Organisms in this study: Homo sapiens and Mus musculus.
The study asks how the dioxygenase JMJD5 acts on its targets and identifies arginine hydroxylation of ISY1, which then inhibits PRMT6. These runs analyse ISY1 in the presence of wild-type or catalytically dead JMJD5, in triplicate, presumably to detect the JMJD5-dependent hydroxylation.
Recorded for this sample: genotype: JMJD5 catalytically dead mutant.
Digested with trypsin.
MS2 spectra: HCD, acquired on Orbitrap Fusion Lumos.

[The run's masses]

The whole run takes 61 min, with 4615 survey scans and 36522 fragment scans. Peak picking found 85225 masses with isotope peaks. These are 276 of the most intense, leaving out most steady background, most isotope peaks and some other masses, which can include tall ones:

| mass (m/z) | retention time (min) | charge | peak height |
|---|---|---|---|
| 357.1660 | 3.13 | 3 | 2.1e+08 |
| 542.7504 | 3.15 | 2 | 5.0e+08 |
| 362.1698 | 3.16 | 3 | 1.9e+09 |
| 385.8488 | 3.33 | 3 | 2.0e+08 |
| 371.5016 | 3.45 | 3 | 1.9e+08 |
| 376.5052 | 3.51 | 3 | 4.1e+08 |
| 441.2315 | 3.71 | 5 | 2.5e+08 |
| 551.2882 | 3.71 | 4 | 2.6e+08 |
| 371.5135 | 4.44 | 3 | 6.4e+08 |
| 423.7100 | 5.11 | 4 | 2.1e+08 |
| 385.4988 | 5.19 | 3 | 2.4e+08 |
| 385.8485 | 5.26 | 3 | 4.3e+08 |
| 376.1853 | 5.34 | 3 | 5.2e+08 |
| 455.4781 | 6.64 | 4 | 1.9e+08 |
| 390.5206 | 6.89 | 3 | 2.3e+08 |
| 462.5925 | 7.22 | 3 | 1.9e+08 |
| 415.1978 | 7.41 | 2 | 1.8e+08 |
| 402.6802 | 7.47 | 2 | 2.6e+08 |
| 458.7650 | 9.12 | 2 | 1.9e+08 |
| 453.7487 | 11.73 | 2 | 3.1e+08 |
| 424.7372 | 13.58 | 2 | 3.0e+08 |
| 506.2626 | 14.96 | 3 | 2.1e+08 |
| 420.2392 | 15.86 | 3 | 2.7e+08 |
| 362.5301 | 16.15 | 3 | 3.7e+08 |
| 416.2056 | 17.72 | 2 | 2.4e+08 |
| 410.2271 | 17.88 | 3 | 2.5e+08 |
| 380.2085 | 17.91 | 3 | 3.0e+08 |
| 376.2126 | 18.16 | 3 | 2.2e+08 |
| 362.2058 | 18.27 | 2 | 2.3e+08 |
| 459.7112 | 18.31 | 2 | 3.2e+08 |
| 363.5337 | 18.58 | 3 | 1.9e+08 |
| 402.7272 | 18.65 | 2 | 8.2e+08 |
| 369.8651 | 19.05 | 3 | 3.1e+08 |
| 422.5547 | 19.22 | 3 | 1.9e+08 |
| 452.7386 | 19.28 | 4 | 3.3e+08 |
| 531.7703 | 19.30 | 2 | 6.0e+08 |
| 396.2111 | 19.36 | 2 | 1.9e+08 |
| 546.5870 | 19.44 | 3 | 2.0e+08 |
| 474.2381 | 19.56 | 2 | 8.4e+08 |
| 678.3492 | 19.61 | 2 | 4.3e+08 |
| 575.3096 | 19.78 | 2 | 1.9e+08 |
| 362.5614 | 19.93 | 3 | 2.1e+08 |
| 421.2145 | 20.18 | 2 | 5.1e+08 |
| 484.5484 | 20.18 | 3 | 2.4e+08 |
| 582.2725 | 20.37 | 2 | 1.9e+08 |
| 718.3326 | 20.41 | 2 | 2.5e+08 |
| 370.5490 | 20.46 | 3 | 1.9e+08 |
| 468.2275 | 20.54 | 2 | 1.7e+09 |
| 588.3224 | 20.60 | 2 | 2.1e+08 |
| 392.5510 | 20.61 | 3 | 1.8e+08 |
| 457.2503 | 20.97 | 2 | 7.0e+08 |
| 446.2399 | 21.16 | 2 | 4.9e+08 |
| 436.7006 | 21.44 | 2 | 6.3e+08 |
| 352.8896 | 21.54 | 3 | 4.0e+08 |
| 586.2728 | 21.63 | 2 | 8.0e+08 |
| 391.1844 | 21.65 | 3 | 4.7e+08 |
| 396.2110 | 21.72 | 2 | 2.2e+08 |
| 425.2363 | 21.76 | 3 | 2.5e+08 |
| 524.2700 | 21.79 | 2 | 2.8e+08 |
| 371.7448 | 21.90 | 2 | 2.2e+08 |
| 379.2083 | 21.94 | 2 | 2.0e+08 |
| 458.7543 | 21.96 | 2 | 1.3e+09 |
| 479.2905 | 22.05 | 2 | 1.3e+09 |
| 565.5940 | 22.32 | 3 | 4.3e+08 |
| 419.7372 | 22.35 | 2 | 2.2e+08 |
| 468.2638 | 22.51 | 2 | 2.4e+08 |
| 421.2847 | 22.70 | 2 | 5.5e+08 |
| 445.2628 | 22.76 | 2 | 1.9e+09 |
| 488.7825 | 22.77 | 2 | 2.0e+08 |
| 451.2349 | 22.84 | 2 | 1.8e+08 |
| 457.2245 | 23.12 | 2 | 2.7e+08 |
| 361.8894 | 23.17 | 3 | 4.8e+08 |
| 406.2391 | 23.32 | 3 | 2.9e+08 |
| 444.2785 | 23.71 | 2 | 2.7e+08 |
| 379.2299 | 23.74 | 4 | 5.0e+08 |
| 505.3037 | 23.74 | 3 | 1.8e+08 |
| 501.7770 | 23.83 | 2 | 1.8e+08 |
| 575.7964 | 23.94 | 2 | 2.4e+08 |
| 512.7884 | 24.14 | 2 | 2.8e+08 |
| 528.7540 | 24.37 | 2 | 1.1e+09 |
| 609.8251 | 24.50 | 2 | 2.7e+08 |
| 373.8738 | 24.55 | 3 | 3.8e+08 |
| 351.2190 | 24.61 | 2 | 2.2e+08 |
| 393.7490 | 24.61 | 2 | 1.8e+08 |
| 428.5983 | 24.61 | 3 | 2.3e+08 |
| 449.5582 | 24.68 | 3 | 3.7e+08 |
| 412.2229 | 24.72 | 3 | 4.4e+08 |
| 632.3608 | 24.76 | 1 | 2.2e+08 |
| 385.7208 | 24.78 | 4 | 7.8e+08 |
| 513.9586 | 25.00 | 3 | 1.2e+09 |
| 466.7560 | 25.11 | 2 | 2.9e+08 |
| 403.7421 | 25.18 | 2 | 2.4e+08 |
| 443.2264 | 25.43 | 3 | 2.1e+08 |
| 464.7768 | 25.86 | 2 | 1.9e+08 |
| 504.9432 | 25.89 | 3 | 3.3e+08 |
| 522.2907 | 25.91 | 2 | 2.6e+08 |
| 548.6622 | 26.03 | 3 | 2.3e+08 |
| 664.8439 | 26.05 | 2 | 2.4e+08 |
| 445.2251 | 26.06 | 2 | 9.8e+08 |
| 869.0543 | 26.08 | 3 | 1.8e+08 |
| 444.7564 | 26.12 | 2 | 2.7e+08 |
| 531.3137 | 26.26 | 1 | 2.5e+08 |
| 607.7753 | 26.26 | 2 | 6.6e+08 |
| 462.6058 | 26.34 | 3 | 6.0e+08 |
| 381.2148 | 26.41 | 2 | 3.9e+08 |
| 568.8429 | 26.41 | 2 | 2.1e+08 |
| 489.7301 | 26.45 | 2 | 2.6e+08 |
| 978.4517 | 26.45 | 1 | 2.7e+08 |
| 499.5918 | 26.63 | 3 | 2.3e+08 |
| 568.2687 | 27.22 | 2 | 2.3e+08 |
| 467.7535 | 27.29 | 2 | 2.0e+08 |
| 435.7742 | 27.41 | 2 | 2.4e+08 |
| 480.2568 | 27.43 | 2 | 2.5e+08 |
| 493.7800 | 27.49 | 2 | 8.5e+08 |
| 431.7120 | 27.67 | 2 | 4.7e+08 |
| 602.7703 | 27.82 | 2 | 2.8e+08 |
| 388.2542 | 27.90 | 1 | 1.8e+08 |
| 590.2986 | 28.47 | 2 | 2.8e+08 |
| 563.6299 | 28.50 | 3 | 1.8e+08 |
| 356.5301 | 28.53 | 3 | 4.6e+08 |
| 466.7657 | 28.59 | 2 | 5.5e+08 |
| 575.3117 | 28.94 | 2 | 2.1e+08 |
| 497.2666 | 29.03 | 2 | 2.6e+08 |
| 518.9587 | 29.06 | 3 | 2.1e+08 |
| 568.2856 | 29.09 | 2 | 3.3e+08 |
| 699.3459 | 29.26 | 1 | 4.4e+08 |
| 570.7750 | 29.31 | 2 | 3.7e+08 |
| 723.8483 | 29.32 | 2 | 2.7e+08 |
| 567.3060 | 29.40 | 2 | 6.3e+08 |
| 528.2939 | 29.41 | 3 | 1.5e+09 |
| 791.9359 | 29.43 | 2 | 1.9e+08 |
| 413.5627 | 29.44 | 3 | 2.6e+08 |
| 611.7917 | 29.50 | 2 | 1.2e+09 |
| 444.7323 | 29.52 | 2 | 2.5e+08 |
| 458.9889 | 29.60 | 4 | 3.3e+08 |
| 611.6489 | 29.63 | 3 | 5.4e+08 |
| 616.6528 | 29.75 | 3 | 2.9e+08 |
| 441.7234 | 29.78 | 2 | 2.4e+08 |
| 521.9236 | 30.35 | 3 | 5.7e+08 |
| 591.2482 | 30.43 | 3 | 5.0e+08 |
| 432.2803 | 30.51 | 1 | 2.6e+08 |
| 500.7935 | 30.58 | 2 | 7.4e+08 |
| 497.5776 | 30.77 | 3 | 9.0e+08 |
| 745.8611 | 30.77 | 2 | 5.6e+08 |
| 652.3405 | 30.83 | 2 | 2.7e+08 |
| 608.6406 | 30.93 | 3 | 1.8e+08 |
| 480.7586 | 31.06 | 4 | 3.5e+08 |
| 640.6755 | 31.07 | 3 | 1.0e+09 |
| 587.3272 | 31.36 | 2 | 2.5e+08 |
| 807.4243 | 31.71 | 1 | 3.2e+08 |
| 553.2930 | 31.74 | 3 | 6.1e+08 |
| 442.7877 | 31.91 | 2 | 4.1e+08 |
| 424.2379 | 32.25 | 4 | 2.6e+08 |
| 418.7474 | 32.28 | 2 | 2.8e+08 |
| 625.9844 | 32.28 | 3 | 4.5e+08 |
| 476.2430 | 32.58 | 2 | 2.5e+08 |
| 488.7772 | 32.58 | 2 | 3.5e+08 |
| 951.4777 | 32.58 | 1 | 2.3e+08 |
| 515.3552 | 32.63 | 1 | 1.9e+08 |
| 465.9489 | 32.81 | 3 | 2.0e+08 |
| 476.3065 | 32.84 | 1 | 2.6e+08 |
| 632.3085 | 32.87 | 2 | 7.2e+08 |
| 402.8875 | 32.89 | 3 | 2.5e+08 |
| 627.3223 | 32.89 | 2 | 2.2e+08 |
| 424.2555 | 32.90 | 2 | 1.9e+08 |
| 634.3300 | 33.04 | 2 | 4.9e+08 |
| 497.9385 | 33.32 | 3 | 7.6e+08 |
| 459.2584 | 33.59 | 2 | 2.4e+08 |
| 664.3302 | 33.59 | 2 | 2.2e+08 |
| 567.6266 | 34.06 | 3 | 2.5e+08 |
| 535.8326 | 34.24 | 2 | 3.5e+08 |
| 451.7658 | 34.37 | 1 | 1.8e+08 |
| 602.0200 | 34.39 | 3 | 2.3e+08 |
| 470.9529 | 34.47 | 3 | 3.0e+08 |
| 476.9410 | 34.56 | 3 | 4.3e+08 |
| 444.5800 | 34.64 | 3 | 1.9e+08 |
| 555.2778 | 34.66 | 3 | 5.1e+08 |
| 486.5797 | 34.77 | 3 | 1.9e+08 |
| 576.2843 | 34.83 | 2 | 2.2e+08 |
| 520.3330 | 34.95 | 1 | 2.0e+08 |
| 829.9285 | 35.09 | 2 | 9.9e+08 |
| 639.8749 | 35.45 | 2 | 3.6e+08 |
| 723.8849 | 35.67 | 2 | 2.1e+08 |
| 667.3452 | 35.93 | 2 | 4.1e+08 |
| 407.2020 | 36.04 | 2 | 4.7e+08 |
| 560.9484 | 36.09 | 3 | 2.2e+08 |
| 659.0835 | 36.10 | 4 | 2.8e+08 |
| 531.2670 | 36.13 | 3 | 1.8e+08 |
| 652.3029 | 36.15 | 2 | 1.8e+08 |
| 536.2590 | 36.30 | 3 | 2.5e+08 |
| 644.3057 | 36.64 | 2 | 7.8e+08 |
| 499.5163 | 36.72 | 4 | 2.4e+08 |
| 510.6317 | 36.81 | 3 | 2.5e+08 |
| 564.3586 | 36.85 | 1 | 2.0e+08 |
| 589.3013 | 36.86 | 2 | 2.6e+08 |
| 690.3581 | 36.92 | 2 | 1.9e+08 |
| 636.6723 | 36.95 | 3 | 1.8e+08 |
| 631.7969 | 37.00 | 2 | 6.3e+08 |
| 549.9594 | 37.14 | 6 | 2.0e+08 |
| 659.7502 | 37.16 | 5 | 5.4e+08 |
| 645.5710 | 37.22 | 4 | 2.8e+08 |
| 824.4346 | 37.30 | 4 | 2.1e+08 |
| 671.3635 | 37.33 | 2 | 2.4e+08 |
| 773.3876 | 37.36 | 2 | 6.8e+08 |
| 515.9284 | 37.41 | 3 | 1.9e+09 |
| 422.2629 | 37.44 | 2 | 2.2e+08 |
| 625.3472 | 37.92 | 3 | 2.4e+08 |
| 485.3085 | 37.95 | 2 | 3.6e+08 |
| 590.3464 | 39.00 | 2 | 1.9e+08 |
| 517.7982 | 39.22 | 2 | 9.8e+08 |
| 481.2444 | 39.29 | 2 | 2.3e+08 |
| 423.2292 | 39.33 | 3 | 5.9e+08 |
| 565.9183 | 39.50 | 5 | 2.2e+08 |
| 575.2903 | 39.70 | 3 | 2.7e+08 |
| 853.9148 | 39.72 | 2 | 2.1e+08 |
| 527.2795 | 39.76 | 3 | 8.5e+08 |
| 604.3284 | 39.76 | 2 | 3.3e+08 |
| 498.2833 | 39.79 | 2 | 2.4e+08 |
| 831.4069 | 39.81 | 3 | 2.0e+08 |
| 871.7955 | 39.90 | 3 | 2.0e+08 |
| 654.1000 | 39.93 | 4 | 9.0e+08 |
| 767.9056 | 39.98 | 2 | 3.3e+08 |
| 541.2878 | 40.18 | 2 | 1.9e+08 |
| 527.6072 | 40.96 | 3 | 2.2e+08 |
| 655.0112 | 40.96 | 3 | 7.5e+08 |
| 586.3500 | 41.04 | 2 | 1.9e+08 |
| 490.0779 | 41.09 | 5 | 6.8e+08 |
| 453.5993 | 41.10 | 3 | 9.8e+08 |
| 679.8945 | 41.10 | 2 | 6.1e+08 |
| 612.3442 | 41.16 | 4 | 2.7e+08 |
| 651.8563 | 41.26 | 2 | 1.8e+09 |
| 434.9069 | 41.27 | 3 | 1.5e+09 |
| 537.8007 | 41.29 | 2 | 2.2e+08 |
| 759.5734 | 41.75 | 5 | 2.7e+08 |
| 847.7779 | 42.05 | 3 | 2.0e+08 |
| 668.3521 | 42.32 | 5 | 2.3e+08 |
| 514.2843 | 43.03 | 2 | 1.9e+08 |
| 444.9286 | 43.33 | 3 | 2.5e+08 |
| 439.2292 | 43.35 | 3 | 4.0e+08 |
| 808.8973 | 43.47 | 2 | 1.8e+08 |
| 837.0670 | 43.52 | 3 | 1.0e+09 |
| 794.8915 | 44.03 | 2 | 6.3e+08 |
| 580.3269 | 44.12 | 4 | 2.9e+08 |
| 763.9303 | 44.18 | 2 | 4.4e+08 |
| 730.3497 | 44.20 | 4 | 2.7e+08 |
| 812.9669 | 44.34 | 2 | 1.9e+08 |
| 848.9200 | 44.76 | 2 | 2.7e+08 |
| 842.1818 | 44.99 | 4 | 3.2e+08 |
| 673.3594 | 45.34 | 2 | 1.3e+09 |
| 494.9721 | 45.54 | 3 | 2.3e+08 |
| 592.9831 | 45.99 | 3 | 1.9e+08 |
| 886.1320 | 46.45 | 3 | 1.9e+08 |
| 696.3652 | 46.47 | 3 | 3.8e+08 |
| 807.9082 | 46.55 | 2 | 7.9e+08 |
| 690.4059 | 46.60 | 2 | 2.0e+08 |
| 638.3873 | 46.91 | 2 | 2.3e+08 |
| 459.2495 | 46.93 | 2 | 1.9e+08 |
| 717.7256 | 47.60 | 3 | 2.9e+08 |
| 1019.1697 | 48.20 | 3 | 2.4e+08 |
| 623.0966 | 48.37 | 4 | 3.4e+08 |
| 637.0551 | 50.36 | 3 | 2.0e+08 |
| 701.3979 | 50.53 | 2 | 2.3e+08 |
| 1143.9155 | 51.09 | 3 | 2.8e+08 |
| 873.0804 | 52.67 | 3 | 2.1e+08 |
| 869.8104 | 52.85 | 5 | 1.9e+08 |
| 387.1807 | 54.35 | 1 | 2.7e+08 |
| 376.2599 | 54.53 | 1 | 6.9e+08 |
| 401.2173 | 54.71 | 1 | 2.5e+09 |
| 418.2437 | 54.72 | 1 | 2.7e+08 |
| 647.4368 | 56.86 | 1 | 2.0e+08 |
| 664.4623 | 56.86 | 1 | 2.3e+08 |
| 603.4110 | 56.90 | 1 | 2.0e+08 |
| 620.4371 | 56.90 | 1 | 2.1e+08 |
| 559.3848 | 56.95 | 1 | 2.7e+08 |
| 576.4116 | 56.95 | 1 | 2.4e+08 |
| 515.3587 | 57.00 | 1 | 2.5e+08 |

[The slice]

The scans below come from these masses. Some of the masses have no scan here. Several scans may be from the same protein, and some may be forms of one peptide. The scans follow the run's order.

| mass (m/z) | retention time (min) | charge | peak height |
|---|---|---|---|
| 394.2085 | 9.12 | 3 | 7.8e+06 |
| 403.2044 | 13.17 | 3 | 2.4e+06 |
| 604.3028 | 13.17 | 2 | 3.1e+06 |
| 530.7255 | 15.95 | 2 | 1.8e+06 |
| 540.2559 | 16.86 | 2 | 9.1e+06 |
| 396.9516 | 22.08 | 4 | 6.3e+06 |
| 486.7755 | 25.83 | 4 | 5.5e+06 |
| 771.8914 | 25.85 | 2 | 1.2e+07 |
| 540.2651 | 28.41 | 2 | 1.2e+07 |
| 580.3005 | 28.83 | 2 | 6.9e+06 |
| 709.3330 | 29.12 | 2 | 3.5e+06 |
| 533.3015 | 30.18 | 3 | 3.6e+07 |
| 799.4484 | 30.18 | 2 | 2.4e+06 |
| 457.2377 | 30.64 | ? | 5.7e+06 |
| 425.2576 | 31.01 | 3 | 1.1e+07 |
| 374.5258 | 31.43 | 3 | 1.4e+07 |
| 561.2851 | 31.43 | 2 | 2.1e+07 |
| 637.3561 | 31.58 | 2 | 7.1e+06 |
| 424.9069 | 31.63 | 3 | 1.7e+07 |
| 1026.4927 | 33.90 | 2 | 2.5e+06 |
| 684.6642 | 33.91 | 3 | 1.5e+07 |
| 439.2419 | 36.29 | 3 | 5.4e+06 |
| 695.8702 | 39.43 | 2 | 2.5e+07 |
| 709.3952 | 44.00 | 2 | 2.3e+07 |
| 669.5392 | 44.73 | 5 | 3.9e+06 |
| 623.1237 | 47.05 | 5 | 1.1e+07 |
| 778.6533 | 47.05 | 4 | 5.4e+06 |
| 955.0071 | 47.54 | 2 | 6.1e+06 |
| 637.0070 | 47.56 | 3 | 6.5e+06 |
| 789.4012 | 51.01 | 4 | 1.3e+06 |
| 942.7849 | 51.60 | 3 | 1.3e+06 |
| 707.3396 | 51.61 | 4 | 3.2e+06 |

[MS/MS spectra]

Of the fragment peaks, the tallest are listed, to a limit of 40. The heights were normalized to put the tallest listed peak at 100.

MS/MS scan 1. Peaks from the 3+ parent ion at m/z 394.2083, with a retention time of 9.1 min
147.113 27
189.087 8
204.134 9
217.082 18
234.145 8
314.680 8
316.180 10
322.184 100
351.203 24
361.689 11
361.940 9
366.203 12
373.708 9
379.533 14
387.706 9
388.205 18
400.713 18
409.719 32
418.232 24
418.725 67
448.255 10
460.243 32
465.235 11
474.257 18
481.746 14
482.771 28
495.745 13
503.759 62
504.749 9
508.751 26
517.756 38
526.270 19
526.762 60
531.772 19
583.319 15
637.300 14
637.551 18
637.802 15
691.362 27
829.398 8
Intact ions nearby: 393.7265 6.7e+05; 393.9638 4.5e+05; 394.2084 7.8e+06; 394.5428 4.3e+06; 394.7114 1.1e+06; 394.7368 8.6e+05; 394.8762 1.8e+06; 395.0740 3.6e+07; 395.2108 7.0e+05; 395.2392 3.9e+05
Possible peptides:
- TDVRRMSTSK (0.90)
Peak identities: 322.184 y8+++, 517.756 b9++, 482.771 y8++, 147.113 y1+, 691.362 y6-H2O+, 508.751 b9-H2O++, 531.772 y9-NH3++, 474.257 y8-NH3++, 217.082 b2+, 388.205 prec-H2O+++, 465.235 b8-H2O++, 314.680 b5++, 189.087 a2+, 234.145 y2+, 829.398 b7-NH3+

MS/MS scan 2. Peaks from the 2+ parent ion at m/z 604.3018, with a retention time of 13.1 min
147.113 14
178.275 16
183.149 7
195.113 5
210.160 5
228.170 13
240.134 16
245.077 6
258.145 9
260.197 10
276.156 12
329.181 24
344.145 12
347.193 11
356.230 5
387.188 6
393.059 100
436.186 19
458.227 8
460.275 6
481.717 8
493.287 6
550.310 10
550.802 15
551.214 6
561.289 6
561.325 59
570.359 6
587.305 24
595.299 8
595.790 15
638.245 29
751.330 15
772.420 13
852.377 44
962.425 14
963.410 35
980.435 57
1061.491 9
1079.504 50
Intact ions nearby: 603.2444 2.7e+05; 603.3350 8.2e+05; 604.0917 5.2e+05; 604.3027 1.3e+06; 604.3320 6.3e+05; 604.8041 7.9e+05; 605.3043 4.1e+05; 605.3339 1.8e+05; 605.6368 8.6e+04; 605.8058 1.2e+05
Possible peptides:
- KVQTISDC[+57.0215]EK (0.99)
Peak identities: 980.435 y8+, 1079.504 y9+, 852.377 y7+, 963.410 y8-NH3+, 638.245 y5+, 329.181 int. VQT, 436.186 y3+, 751.330 y6+, 595.790 prec-NH3++, 962.425 y8-H2O+, 147.113 y1+, 772.420 b7+, 228.170 b2+, 276.156 y2+, 258.145 y2-H2O+, 1061.491 b9+, 595.299 prec-H2O++, 481.717 y8-H2O++, 570.359 b5+, 551.214 y4+, 356.230 b3+, 210.160 b2-H2O+

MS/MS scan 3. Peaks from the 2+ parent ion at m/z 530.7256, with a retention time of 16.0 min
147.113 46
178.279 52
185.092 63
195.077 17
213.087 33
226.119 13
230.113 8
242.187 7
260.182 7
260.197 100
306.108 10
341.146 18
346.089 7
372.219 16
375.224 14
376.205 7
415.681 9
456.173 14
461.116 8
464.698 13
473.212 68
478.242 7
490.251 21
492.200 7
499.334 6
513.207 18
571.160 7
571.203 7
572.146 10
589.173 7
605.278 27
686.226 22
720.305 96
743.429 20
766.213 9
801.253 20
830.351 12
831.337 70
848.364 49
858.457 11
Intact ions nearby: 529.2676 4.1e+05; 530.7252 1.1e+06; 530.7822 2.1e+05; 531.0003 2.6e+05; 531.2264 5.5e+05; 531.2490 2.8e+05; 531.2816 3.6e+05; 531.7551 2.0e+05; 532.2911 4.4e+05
Possible peptides:
- DPQDDDDLK (0.99)
Peak identities: 260.197 y2+, 720.305 y6+, 831.337 y7-NH3+, 473.212 y8++, 185.092 a2+, 848.364 y7+, 147.113 y1+, 213.087 b2+, 605.278 y5+, 686.226 b6+, 490.251 y4+, 801.253 b7+, 341.146 b3+, 195.077 b2-H2O+, 456.173 b4+, 375.224 y3+, 464.698 y8-NH3++, 226.119 int. PQ, 830.351 y7-H2O+, 415.681 y7-H2O++, 461.116 int. DDDD, 242.187 y2-H2O+, 571.203 b5+, 346.089 int. DDD

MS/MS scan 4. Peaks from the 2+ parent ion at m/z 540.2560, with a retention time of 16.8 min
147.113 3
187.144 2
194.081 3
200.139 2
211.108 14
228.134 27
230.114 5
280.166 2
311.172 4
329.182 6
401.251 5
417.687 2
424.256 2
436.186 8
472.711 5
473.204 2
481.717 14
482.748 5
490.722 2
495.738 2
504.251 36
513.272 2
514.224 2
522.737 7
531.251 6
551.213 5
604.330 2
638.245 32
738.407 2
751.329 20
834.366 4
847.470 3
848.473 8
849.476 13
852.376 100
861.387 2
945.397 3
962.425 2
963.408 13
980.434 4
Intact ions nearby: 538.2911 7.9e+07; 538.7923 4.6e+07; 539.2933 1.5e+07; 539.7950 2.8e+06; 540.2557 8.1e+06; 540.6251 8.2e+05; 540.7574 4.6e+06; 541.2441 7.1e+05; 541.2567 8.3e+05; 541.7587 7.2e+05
Compared with scan 2, this peptide measures about 128.09 Da lighter. Recurring here: that scan's y1+, y3+, y4+, y5+, y6+, y7+ and y8+. Shifted by that mass: that scan's b3+ to 228.134 (b2+ here).
Possible peptides:
- VQTISDC[+57.0215]EK (0.99)
Peak identities: 852.376 y7+, 638.245 y5+, 228.134 b2+, 751.329 y6+, 481.717 y8-H2O++, 211.108 b2-NH3+, 963.408 y8-NH3+, 436.186 y3+, 329.182 b3+, 531.251 prec-H2O++, 551.213 y4+, 230.114 int. QT, 834.366 y7-H2O+, 311.172 b3-H2O+, 980.434 y8+, 147.113 y1+, 417.687 y7-H2O++, 962.425 y8-H2O+, 200.139 a2+, 424.256 b4-H2O+, 490.722 y8++

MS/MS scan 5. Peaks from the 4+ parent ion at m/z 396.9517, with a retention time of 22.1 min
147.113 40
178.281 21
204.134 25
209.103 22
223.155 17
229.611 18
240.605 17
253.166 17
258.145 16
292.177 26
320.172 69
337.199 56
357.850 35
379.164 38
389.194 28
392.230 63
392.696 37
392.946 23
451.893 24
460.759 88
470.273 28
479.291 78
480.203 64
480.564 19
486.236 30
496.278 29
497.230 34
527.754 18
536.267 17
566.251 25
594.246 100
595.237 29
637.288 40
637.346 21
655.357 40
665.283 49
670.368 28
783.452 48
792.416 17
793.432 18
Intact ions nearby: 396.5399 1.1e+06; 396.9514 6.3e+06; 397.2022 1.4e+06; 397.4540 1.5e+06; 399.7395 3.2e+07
Possible peptides:
- RYC[+57.0215]NAHIRYFGK (0.99)
Peak identities: 594.246 b4+, 460.759 y7++, 320.172 b2+, 480.203 b3+, 392.230 y6++, 665.283 b5+, 783.452 y6+, 147.113 y1+, 637.288 a5+, 392.696 prec-NH3++++, 357.850 b8+++, 496.278 y8++, 670.368 y5+, 292.177 a2+, 566.251 a4+, 204.134 y2+, 392.946 prec-NH3++++ iso1, 209.103 int. AH, 527.754 b8-NH3++, 240.605 b3++, 536.267 b8++

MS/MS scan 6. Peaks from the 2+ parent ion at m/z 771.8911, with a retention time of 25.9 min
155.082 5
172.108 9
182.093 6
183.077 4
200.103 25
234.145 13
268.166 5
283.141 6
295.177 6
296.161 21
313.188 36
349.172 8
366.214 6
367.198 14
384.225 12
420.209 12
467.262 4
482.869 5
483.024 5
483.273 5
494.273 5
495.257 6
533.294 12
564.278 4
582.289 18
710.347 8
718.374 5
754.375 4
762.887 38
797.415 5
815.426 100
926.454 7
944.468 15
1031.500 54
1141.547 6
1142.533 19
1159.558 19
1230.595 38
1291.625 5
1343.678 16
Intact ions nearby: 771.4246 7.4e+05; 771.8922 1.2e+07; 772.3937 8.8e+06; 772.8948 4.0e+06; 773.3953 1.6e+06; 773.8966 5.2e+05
Possible peptides:
- QALAQSEPGQLADSK (0.99)
Peak identities: 815.426 y8+, 1031.500 y10+, 762.887 prec-H2O++, 1230.595 y12+, 313.188 b3+, 200.103 b2+, 296.161 b3-NH3+, 1142.533 y11-NH3+, 1159.558 y11+, 582.289 b6-NH3+, 1343.678 y13+, 944.468 y9+, 367.198 b4-NH3+, 234.145 y2+, 384.225 b4+, 420.209 y4+, 533.294 y5+, 172.108 a2+, 710.347 b7-H2O+, 349.172 y3+, 926.454 y9-H2O+, 366.214 b4-H2O+, 295.177 b3-H2O+, 283.141 int. PGQ, 182.093 b2-H2O+, 1141.547 y11-H2O+, 495.257 b5-NH3+, 155.082 int. PG, 797.415 y8-H2O+, 1291.625 b13-H2O+, 718.374 y7+, 494.273 b5-H2O+, 183.077 b2-NH3+, 467.262 int. PGQLA

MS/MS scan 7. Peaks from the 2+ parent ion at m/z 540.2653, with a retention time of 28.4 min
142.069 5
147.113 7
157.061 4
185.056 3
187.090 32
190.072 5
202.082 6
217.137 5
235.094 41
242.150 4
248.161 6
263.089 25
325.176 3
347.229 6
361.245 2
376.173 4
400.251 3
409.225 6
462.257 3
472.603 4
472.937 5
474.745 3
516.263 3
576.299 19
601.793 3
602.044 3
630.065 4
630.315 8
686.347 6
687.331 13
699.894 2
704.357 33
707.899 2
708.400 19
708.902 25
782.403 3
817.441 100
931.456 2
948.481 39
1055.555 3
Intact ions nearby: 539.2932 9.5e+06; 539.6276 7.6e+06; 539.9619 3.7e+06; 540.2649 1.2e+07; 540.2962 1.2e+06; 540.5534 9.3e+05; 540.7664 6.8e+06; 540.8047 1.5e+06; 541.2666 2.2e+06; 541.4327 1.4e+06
Possible peptides:
- MMLQNDSLK (0.99)
Peak identities: 817.441 y7+, 235.094 a2+, 948.481 y8+, 704.357 y6+, 263.089 b2+, 576.299 y5+, 687.331 y6-NH3+, 147.113 y1+, 409.225 y7++, 686.347 y6-H2O+, 347.229 y3+, 376.173 b3+, 242.150 int. LQ, 462.257 y4+, 474.745 y8++, 931.456 y8-NH3+

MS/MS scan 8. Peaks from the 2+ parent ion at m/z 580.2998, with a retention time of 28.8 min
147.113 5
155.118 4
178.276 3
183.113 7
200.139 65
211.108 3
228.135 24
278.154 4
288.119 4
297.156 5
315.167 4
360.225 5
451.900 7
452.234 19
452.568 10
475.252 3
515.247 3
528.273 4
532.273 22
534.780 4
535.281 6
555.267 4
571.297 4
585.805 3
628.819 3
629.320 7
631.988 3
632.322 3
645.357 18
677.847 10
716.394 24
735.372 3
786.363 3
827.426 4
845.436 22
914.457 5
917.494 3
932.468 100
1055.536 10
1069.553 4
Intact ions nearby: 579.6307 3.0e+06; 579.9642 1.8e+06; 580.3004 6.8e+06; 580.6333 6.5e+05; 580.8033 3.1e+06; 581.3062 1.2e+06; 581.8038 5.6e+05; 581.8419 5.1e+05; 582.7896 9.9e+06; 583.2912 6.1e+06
Possible peptides:
- NLSEALGDNVK (0.99)
Peak identities: 932.468 y9+, 200.139 a2+, 716.394 y7+, 228.135 b2+, 845.436 y8+, 532.273 y5+, 645.357 y6+, 147.113 y1+, 360.225 y3+, 914.457 y9-H2O+, 297.156 b3-H2O+, 315.167 b3+, 288.119 int. SEA, 571.297 prec-H2O++, 827.426 y8-H2O+, 211.108 b2-NH3+, 515.247 b5+, 475.252 y4+

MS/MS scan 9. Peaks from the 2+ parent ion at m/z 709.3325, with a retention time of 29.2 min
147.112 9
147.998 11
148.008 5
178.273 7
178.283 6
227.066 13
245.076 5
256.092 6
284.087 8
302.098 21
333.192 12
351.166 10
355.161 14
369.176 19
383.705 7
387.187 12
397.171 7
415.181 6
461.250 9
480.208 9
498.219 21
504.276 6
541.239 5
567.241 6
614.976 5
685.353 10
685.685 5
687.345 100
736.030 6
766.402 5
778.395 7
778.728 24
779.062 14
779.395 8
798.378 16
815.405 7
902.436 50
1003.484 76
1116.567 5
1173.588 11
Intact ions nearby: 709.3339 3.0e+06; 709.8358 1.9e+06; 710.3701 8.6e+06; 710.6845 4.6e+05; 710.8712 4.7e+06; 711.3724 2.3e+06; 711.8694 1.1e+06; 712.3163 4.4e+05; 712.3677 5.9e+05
Possible peptides:
- EDGLTSQPEQWK (0.99)
Peak identities: 687.345 y5+, 1003.484 y8+, 902.436 y7+, 498.219 b5-H2O+, 302.098 b3+, 798.378 y6-NH3+, 355.161 int. QPE, 227.066 b2-H2O+, 387.187 a4+, 333.192 y2+, 1173.588 y10+, 461.250 y3+, 147.112 y1+, 284.087 b3-H2O+, 815.405 y6+, 397.171 b4-H2O+, 415.181 b4+, 541.239 int. PEQW, 1116.567 y9+, 245.076 b2+

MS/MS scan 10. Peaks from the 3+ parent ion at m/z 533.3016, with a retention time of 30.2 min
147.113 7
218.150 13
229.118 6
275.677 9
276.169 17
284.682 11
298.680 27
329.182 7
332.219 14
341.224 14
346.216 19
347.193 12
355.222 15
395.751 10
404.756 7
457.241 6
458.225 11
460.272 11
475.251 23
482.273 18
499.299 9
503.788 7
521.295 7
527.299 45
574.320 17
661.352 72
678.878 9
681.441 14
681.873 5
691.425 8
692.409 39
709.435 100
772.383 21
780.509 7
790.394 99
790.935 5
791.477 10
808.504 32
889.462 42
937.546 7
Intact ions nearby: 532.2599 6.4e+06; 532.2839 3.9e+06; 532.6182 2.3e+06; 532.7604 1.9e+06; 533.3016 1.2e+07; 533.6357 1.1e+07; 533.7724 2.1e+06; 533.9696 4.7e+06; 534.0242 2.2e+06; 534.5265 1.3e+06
Possible peptides:
- QIRTPLVESVQEAK (0.99)
Peak identities: 709.435 b6+, 790.394 y7+, 661.352 y6+, 527.299 prec-H2O+++, 889.462 y8+, 692.409 b6-NH3+, 808.504 b7+, 298.680 b5++, 475.251 y4+, 772.383 y7-H2O+, 346.216 b6-H2O++, 482.273 b4-NH3+, 574.320 y5+, 355.222 b6++, 681.441 a6+, 218.150 y2+, 347.193 y3+, 460.272 b8-H2O++, 458.225 y4-NH3+, 791.477 b7-NH3+, 395.751 b7-H2O++, 678.878 y12++, 499.299 b4+, 691.425 b6-H2O+, 937.546 b8+, 329.182 y3-H2O+, 780.509 a7+, 404.756 b7++, 503.788 b9-H2O++, 147.113 y1+, 457.241 y4-H2O+, 229.118 int. VE, 681.873 b12-H2O++

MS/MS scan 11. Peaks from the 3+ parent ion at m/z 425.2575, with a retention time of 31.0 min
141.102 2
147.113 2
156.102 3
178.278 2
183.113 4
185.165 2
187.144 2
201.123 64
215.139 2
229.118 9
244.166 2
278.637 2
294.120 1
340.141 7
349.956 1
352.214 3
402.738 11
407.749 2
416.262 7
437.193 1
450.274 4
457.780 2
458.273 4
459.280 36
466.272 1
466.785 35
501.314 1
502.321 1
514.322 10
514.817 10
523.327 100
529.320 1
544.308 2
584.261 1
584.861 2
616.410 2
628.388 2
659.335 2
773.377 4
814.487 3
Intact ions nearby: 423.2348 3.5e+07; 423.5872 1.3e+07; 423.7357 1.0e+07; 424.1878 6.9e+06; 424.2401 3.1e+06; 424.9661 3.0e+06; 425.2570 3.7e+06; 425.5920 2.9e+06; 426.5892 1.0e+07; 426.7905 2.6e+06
Possible peptides:
- DILTSVVSRRK (0.90)
Peak identities: 523.327 y9++, 201.123 a2+, 466.785 y8++, 514.817 y9-NH3++, 514.322 y9-H2O++, 229.118 b2+, 416.262 y7++, 458.273 y8-NH3++, 814.487 y7-NH3+, 628.388 y5-NH3+, 187.144 int. LT-CO, 457.780 y8-H2O++, 147.113 y1+, 407.749 y7-NH3++, 215.139 int. LT, 529.320 y4-NH3+

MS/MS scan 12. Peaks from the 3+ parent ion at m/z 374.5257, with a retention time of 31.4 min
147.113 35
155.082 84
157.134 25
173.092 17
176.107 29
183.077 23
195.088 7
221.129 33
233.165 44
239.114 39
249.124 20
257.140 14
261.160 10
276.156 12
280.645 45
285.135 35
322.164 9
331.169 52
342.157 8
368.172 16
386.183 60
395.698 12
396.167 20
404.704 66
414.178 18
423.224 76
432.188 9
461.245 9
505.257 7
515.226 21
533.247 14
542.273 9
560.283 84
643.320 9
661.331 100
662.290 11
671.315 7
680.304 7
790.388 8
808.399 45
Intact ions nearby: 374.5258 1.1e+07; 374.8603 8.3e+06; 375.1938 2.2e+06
Possible peptides:
- EALFTHFEK (0.99)
Peak identities: 661.331 y5+, 560.283 y4+, 423.224 y3+, 404.704 y6++, 386.183 int. FTH, 331.169 y5++, 808.399 y6+, 280.645 y4++, 233.165 int. LF-CO, 239.114 int. TH, 285.135 int. HF, 147.113 y1+, 221.129 int. FT-CO, 183.077 b2-H2O+, 515.226 int. THFE, 396.167 int. HFE-H2O, 249.124 int. FT, 414.178 int. HFE, 173.092 a2+, 368.172 int. FTH-H2O, 533.247 int. FTHF, 257.140 int. HF-CO, 395.698 y6-H2O++, 276.156 y2+, 261.160 int. LF, 322.164 y5-H2O++, 542.273 y4-H2O+, 643.320 y5-H2O+, 790.388 y6-H2O+

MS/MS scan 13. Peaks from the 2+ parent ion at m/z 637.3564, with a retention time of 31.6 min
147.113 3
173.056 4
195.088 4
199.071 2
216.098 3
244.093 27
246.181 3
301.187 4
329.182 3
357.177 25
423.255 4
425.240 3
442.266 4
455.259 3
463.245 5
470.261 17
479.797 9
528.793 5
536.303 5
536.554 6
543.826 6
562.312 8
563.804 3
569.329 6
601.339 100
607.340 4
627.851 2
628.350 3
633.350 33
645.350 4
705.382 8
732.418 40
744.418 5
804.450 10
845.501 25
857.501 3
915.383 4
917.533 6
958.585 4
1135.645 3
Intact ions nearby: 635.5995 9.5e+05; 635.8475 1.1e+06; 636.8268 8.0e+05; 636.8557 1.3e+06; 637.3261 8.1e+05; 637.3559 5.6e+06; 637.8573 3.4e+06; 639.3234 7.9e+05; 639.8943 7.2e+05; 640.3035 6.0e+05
Possible peptides:
- HGSDITRFLVK via the M+1 peak (0.30)
- anything else (0.70)
Peak identities: 195.088 b2+, 1135.645 y10+, 147.113 y1+, 628.350 prec-H2O++ iso1, 563.804 b10++, 246.181 y2+, 627.851 prec-H2O++

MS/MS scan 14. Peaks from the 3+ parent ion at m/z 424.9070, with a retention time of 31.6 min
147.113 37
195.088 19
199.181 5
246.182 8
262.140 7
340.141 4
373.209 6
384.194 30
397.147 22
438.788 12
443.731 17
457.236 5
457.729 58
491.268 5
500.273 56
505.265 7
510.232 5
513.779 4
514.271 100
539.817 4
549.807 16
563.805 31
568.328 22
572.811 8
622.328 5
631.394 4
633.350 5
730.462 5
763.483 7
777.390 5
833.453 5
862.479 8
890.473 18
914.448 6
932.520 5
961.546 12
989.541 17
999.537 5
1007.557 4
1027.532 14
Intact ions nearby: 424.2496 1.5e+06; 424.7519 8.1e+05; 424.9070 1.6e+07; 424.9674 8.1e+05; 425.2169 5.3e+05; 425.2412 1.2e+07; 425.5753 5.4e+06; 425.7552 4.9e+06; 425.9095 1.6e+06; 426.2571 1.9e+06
Possible peptides:
- HGSDITRFLVK (0.99)
Peak identities: 514.271 b9++, 457.729 b8++, 147.113 y1+, 563.805 b10++, 384.194 b7++, 397.147 b4+, 568.328 y10++, 195.088 b2+, 1027.532 b9+, 438.788 y7++, 246.182 y2+, 505.265 b9-H2O++, 763.483 y6+, 914.448 b8+, 999.537 a9+, 510.232 b5+, 539.817 y9++

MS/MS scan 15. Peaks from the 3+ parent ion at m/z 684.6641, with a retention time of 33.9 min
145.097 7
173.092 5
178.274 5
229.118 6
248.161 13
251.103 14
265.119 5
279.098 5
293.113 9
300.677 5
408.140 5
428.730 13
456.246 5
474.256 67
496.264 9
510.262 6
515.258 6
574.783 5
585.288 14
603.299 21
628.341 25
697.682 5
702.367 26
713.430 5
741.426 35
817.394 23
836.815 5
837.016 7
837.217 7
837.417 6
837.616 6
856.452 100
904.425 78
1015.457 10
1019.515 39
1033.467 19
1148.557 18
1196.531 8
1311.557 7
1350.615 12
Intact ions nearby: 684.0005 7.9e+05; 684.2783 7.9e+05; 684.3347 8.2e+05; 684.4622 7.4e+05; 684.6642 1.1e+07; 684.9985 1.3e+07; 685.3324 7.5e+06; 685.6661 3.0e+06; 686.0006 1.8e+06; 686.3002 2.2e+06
Possible peptides:
- TAARDIIDYESDVEPETK (0.99)
Peak identities: 856.452 b8+, 904.425 y8+, 474.256 y4+, 1019.515 b9+, 741.426 b7+, 702.367 y6+, 628.341 b6+, 817.394 y7+, 603.299 y5+, 1033.467 y9+, 1148.557 b10+, 585.288 y5-H2O+, 251.103 int. DY-CO, 248.161 y2+, 428.730 b8++, 1350.615 b12+, 1015.457 y9-H2O+, 293.113 int. YE, 1196.531 y10+, 1311.557 y11+, 145.097 a2+, 515.258 b5+, 229.118 y4-NH3++, 510.262 b9++, 713.430 a7+, 456.246 y4-H2O+, 574.783 b10++, 265.119 int. YE-CO, 408.140 int. DYE, 173.092 b2+, 279.098 int. DY

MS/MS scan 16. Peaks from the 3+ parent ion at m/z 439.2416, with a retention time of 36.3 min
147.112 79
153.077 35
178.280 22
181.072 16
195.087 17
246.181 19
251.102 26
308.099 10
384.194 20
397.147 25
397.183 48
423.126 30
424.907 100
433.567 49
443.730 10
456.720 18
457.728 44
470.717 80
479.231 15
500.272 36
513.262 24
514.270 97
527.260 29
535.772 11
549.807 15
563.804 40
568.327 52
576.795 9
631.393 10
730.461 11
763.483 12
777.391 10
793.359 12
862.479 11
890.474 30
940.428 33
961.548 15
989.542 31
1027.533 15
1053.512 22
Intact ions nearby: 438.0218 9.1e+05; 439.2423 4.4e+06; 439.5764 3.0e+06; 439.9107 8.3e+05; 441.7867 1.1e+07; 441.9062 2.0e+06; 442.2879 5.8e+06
Relative to scan 14, this peptide measures about 43.00 Da heavier. Shared peaks include scan 14's y1+, y2+, y6+ and y10++. Moved by the same mass, divided by the ion's charge: that scan's b8++ to 479.231, b9++ to 535.772.
Possible peptides:
- [+43.0058]-HGSDITRFLVK (0.85)
- anything else (0.15)
Peak identities: 470.717 b8-NH3++, 147.112 y1+, 568.327 y10++, 433.567 prec-NH3+++, 397.183 b7-NH3++, 153.077 a1+, 940.428 b8-NH3+, 527.260 b9-NH3++, 1053.512 b9-NH3+, 246.181 y2+, 181.072 b1+, 479.231 b8++, 763.483 y6+, 793.359 b7-NH3+, 535.772 b9++, 576.795 b10-NH3++

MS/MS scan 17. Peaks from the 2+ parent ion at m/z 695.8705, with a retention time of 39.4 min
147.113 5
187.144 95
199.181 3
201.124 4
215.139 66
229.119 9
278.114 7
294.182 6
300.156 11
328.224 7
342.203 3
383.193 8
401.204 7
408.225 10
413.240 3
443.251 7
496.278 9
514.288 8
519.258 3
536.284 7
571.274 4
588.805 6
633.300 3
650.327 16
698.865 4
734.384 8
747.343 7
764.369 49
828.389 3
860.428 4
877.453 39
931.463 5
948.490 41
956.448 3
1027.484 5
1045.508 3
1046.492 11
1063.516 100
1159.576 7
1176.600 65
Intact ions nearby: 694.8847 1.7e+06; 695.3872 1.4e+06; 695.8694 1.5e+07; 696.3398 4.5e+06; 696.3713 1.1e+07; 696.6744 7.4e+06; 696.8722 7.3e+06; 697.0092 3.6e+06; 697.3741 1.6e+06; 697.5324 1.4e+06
Possible peptides:
- TLIDALNNQNFK (0.99)
Peak identities: 1063.516 y9+, 187.144 a2+, 215.139 b2+, 1176.600 y10+, 764.369 y6+, 948.490 y8+, 877.453 y7+, 650.327 y5+, 1046.492 y9-NH3+, 300.156 int. IDA, 408.225 y3+, 229.119 int. ID, 496.278 b5-H2O+, 514.288 b5+, 1159.576 y10-NH3+, 443.251 b4+, 328.224 b3+, 747.343 y6-NH3+, 536.284 y4+, 294.182 y2+, 588.805 y10++, 147.113 y1+, 931.463 y8-NH3+, 860.428 y7-NH3+, 201.124 int. ID-CO, 519.258 y4-NH3+, 633.300 y5-NH3+, 342.203 int. LID, 413.240 int. LIDA, 1045.508 y9-H2O+

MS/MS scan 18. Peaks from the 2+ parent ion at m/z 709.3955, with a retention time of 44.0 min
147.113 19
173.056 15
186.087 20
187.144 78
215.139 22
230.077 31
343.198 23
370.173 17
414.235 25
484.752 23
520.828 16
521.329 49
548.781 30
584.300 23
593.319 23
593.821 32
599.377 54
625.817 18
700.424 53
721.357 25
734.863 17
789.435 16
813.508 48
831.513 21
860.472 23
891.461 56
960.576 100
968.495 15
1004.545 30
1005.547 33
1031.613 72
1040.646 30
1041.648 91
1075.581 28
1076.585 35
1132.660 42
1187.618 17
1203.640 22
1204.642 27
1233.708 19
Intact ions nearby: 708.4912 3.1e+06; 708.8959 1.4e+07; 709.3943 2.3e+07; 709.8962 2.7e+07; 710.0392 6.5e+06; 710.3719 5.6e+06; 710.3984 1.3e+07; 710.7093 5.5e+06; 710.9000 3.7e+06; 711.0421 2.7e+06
Possible peptides:
- TIQAIGITYFYK (0.90)
Peak identities: 187.144 a2+, 891.461 y7+, 1076.585 y9+ iso1, 1005.547 y8+ iso1, 593.821 y10-H2O++ iso1, 1004.545 y8+, 1075.581 y9+, 1204.642 y10+ iso1, 721.357 y5+, 414.235 b4+, 593.319 y10-H2O++, 343.198 b3+, 215.139 b2+, 1203.640 y10+, 147.113 y1+

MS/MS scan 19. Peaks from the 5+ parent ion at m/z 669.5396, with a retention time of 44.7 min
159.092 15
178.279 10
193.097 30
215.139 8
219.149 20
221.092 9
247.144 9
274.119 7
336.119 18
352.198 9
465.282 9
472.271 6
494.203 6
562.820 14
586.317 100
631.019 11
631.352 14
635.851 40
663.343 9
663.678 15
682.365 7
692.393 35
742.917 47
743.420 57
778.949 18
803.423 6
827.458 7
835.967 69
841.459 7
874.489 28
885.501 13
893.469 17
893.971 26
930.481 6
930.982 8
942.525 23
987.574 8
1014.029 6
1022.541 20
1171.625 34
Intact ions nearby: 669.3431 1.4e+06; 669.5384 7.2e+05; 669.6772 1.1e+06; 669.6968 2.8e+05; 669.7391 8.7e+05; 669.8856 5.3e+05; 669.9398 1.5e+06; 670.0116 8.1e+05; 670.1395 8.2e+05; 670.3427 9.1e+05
Possible peptides:
- VFETEHGVC[+57.0215]QLC[+57.0215]NVNAQELFLRLRDAPK (0.90)
Peak identities: 835.967 y14++, 743.420 y12++, 942.525 y16++, 1022.541 y17++, 219.149 a2+, 778.949 y13++, 885.501 y15++, 247.144 b2+, 827.458 y14-NH3++, 1014.029 y17-NH3++

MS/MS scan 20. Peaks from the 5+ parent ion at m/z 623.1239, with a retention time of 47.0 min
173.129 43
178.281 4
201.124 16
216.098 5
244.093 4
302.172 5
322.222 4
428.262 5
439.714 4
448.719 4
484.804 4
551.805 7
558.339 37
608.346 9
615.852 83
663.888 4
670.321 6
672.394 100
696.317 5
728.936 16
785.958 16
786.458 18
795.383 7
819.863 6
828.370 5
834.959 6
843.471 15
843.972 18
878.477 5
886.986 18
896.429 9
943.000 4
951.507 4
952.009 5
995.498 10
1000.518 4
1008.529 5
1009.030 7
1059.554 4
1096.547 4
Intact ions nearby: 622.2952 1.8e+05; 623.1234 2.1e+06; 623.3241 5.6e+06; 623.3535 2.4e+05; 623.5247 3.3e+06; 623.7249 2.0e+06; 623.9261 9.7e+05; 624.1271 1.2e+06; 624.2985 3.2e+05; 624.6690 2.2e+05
Possible peptides:
- SLTPHISC[+57.0215]VTNESDNLLDFLPDRLRAK (0.99)
Peak identities: 672.394 y11++, 615.852 y10++, 173.129 a2+, 558.339 y9++, 786.458 y13++ iso1, 843.972 y14++ iso1, 886.986 y15++, 785.958 y13++, 201.124 b2+, 728.936 y12++, 843.471 y14++, 995.498 b9+, 896.429 b8+, 1009.030 y17++ iso1, 670.321 b12++, 819.863 b15-NH3++, 834.959 y14-NH3++, 1008.529 y17++, 302.172 b3+, 952.009 y16++ iso1, 878.477 y15-NH3++, 828.370 b15++, 216.098 int. TN, 428.262 y7++, 1096.547 b10+, 439.714 b8-H2O++, 951.507 y16++, 448.719 b8++, 244.093 int. NE, 484.804 y8++, 943.000 y16-NH3++, 322.222 y5++

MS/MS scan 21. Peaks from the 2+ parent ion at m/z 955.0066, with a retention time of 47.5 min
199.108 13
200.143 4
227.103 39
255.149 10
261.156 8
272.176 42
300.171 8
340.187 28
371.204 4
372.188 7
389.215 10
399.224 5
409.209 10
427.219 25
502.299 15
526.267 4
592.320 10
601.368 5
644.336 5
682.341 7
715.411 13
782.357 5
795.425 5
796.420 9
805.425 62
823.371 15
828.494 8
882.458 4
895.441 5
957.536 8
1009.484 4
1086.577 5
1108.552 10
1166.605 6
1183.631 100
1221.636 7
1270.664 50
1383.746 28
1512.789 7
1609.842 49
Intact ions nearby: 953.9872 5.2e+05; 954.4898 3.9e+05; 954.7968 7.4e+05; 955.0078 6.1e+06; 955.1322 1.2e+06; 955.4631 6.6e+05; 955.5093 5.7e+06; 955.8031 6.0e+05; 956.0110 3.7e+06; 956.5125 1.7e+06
Possible peptides:
- WIPELSPEEINVIQNK (0.99)
Peak identities: 1183.631 y10+, 805.425 y14++, 1270.664 y11+, 1609.842 y14+, 272.176 a2+, 227.103 int. PE, 1383.746 y12+, 340.187 int. IPE, 427.219 int. PELS, 502.299 y4+, 199.108 int. PE-CO, 715.411 y6+, 592.320 y10++, 389.215 y3+, 796.420 y14-H2O++, 261.156 y2+, 300.171 b2+, 828.494 y7+, 957.536 y8+, 1512.789 y13+, 682.341 int. PEEINV, 372.188 y3-NH3+, 1166.605 y10-NH3+, 1086.577 y9+, 601.368 y5+, 371.204 y3-H2O+, 526.267 b4+

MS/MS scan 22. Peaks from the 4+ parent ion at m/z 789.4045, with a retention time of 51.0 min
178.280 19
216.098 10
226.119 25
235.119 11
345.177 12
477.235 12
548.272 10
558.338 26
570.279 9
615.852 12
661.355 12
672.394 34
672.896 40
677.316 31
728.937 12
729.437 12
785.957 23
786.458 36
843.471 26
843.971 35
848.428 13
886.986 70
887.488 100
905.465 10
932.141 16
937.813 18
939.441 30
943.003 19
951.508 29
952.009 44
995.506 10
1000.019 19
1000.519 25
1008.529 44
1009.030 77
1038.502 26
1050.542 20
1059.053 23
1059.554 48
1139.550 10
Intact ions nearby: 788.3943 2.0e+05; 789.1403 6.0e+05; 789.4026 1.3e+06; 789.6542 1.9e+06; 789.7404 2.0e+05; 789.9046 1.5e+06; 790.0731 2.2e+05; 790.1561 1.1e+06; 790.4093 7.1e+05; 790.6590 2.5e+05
Possible peptides:
- [+43.0058]-SLTPHISC[+57.0215]VTNESDNLLDFLPDRLRAK (0.40)
- anything else (0.60)
Peak identities: 887.488 y15++ iso1, 1009.030 y17++ iso1, 886.986 y15++, 1059.554 y18++ iso1, 1008.529 y17++, 952.009 y16++ iso1, 672.896 y11++ iso1, 786.458 y13++ iso1, 843.971 y14++ iso1, 672.394 y11++, 939.441 b8+, 951.508 y16++, 843.471 y14++, 558.338 y9++, 1038.502 b9+, 1000.519 y17-NH3++ iso1, 226.119 b2-H2O+, 785.957 y13++, 1059.053 y18++, 1050.542 y18-NH3++, 1000.019 y17-NH3++, 943.003 y16-NH3++, 615.852 y10++, 345.177 b3+, 729.437 y12++ iso1, 728.937 y12++, 235.119 int. PH, 1139.550 b10+, 216.098 int. TN, 570.279 b10++

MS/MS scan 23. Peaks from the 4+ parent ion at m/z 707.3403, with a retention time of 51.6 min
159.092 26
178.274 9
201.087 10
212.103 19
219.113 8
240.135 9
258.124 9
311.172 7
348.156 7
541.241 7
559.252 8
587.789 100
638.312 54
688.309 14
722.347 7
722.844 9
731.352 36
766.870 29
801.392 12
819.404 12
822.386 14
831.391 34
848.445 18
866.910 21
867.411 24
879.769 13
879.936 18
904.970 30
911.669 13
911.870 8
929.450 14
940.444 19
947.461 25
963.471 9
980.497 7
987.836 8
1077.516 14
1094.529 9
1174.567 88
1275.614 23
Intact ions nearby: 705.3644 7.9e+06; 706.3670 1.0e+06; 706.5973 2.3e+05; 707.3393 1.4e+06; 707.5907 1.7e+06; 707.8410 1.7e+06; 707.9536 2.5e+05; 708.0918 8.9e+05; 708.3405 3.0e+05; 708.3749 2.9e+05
Possible peptides:
- EKWDFLQFAEAWTPNDSSEELRK (0.99)
Peak identities: 587.789 y10++, 1174.567 y10+, 638.312 y11++, 731.352 y12++, 831.391 y14++, 766.870 y13++, 159.092 Imm-W, 947.461 b7+, 867.411 y15++ iso1, 1275.614 y11+, 866.910 y15++, 212.103 int. PN, 940.444 y16++, 848.445 y7+, 688.309 b5-H2O+, 1077.516 y9+, 822.386 y14-H2O++, 929.450 b7-H2O+, 819.404 b6+, 801.392 b6-H2O+, 201.087 int. AE, 1094.529 b8+, 963.471 y8+, 722.844 y12-NH3++, 258.124 int. AW, 240.135 b2-H2O+, 559.252 b4+, 219.113 int. FA, 722.347 y12-H2O++, 348.156 int. FAE, 541.241 b4-H2O+

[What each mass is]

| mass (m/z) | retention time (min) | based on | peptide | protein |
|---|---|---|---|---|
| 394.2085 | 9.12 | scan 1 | TDVRRMSTSK | ZRANB3 |
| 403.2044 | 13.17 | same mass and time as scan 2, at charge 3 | KVQTISDC[+57.0215]EK | ZRANB3 |
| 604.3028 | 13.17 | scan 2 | KVQTISDC[+57.0215]EK | ZRANB3 |
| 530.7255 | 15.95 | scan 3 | DPQDDDDLK | TADA1 |
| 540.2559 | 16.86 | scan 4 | VQTISDC[+57.0215]EK | ZRANB3 |
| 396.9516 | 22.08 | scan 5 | RYC[+57.0215]NAHIRYFGK | ZRANB3 |
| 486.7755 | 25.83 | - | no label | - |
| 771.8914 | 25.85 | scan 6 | QALAQSEPGQLADSK | ZRANB3 |
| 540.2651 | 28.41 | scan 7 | MMLQNDSLK | ZRANB3 |
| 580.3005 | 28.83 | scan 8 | NLSEALGDNVK | TADA1 |
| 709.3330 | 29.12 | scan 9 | EDGLTSQPEQWK | a variant or close relative of ZRANB3 |
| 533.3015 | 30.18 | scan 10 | QIRTPLVESVQEAK | ZRANB3 |
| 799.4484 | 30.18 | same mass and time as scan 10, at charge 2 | QIRTPLVESVQEAK | ZRANB3 |
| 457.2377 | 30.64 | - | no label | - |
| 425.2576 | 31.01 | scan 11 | DILTSVVSRRK | TADA1 |
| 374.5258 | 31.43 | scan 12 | EALFTHFEK | ZRANB3 |
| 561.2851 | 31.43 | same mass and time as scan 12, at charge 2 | EALFTHFEK | ZRANB3 |
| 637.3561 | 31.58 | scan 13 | HGSDITRFLVK via the M+1 peak (only a guess) | ZRANB3, if the peptide is right |
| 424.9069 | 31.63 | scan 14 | HGSDITRFLVK | ZRANB3 |
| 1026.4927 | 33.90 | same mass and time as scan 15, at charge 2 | TAARDIIDYESDVEPETK | ZRANB3 |
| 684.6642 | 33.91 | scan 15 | TAARDIIDYESDVEPETK | ZRANB3 |
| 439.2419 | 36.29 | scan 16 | [+43.0058]-HGSDITRFLVK | ZRANB3 |
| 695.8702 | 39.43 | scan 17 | TLIDALNNQNFK | ZRANB3 |
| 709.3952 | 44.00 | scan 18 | TIQAIGITYFYK | ZRANB3 |
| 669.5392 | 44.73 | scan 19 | VFETEHGVC[+57.0215]QLC[+57.0215]NVNAQELFLRLRDAPK | ZRANB3 |
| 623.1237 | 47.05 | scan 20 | SLTPHISC[+57.0215]VTNESDNLLDFLPDRLRAK | ZRANB3 |
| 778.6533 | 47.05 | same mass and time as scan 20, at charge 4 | SLTPHISC[+57.0215]VTNESDNLLDFLPDRLRAK | ZRANB3 |
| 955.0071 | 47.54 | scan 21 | WIPELSPEEINVIQNK | ZRANB3 |
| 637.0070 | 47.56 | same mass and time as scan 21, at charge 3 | WIPELSPEEINVIQNK | ZRANB3 |
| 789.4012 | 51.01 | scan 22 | [+43.0058]-SLTPHISC[+57.0215]VTNESDNLLDFLPDRLRAK (only a guess) | ZRANB3, if the peptide is right |
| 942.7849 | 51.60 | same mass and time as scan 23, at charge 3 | EKWDFLQFAEAWTPNDSSEELRK | ZRANB3 |
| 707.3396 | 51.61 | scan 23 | EKWDFLQFAEAWTPNDSSEELRK | ZRANB3 |

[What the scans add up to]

- Scans 1, 2, 4, 5, 6, 7, 9, 10, 12, 14, 15, 16, 17, 18, 19, 20, 21 and 23: 17 peptides of DNA annealing helicase and endonuclease ZRANB3 (ZRANB3, Q5FWF4) or of its close relatives. Scans 13 and 22 may belong here too.
- Scans 3, 8 and 11: 3 peptides of Transcriptional adapter 1 (TADA1, Q96BN2). These scans cover residues 14-24, 129-137 and 185-195 of its 335 residues.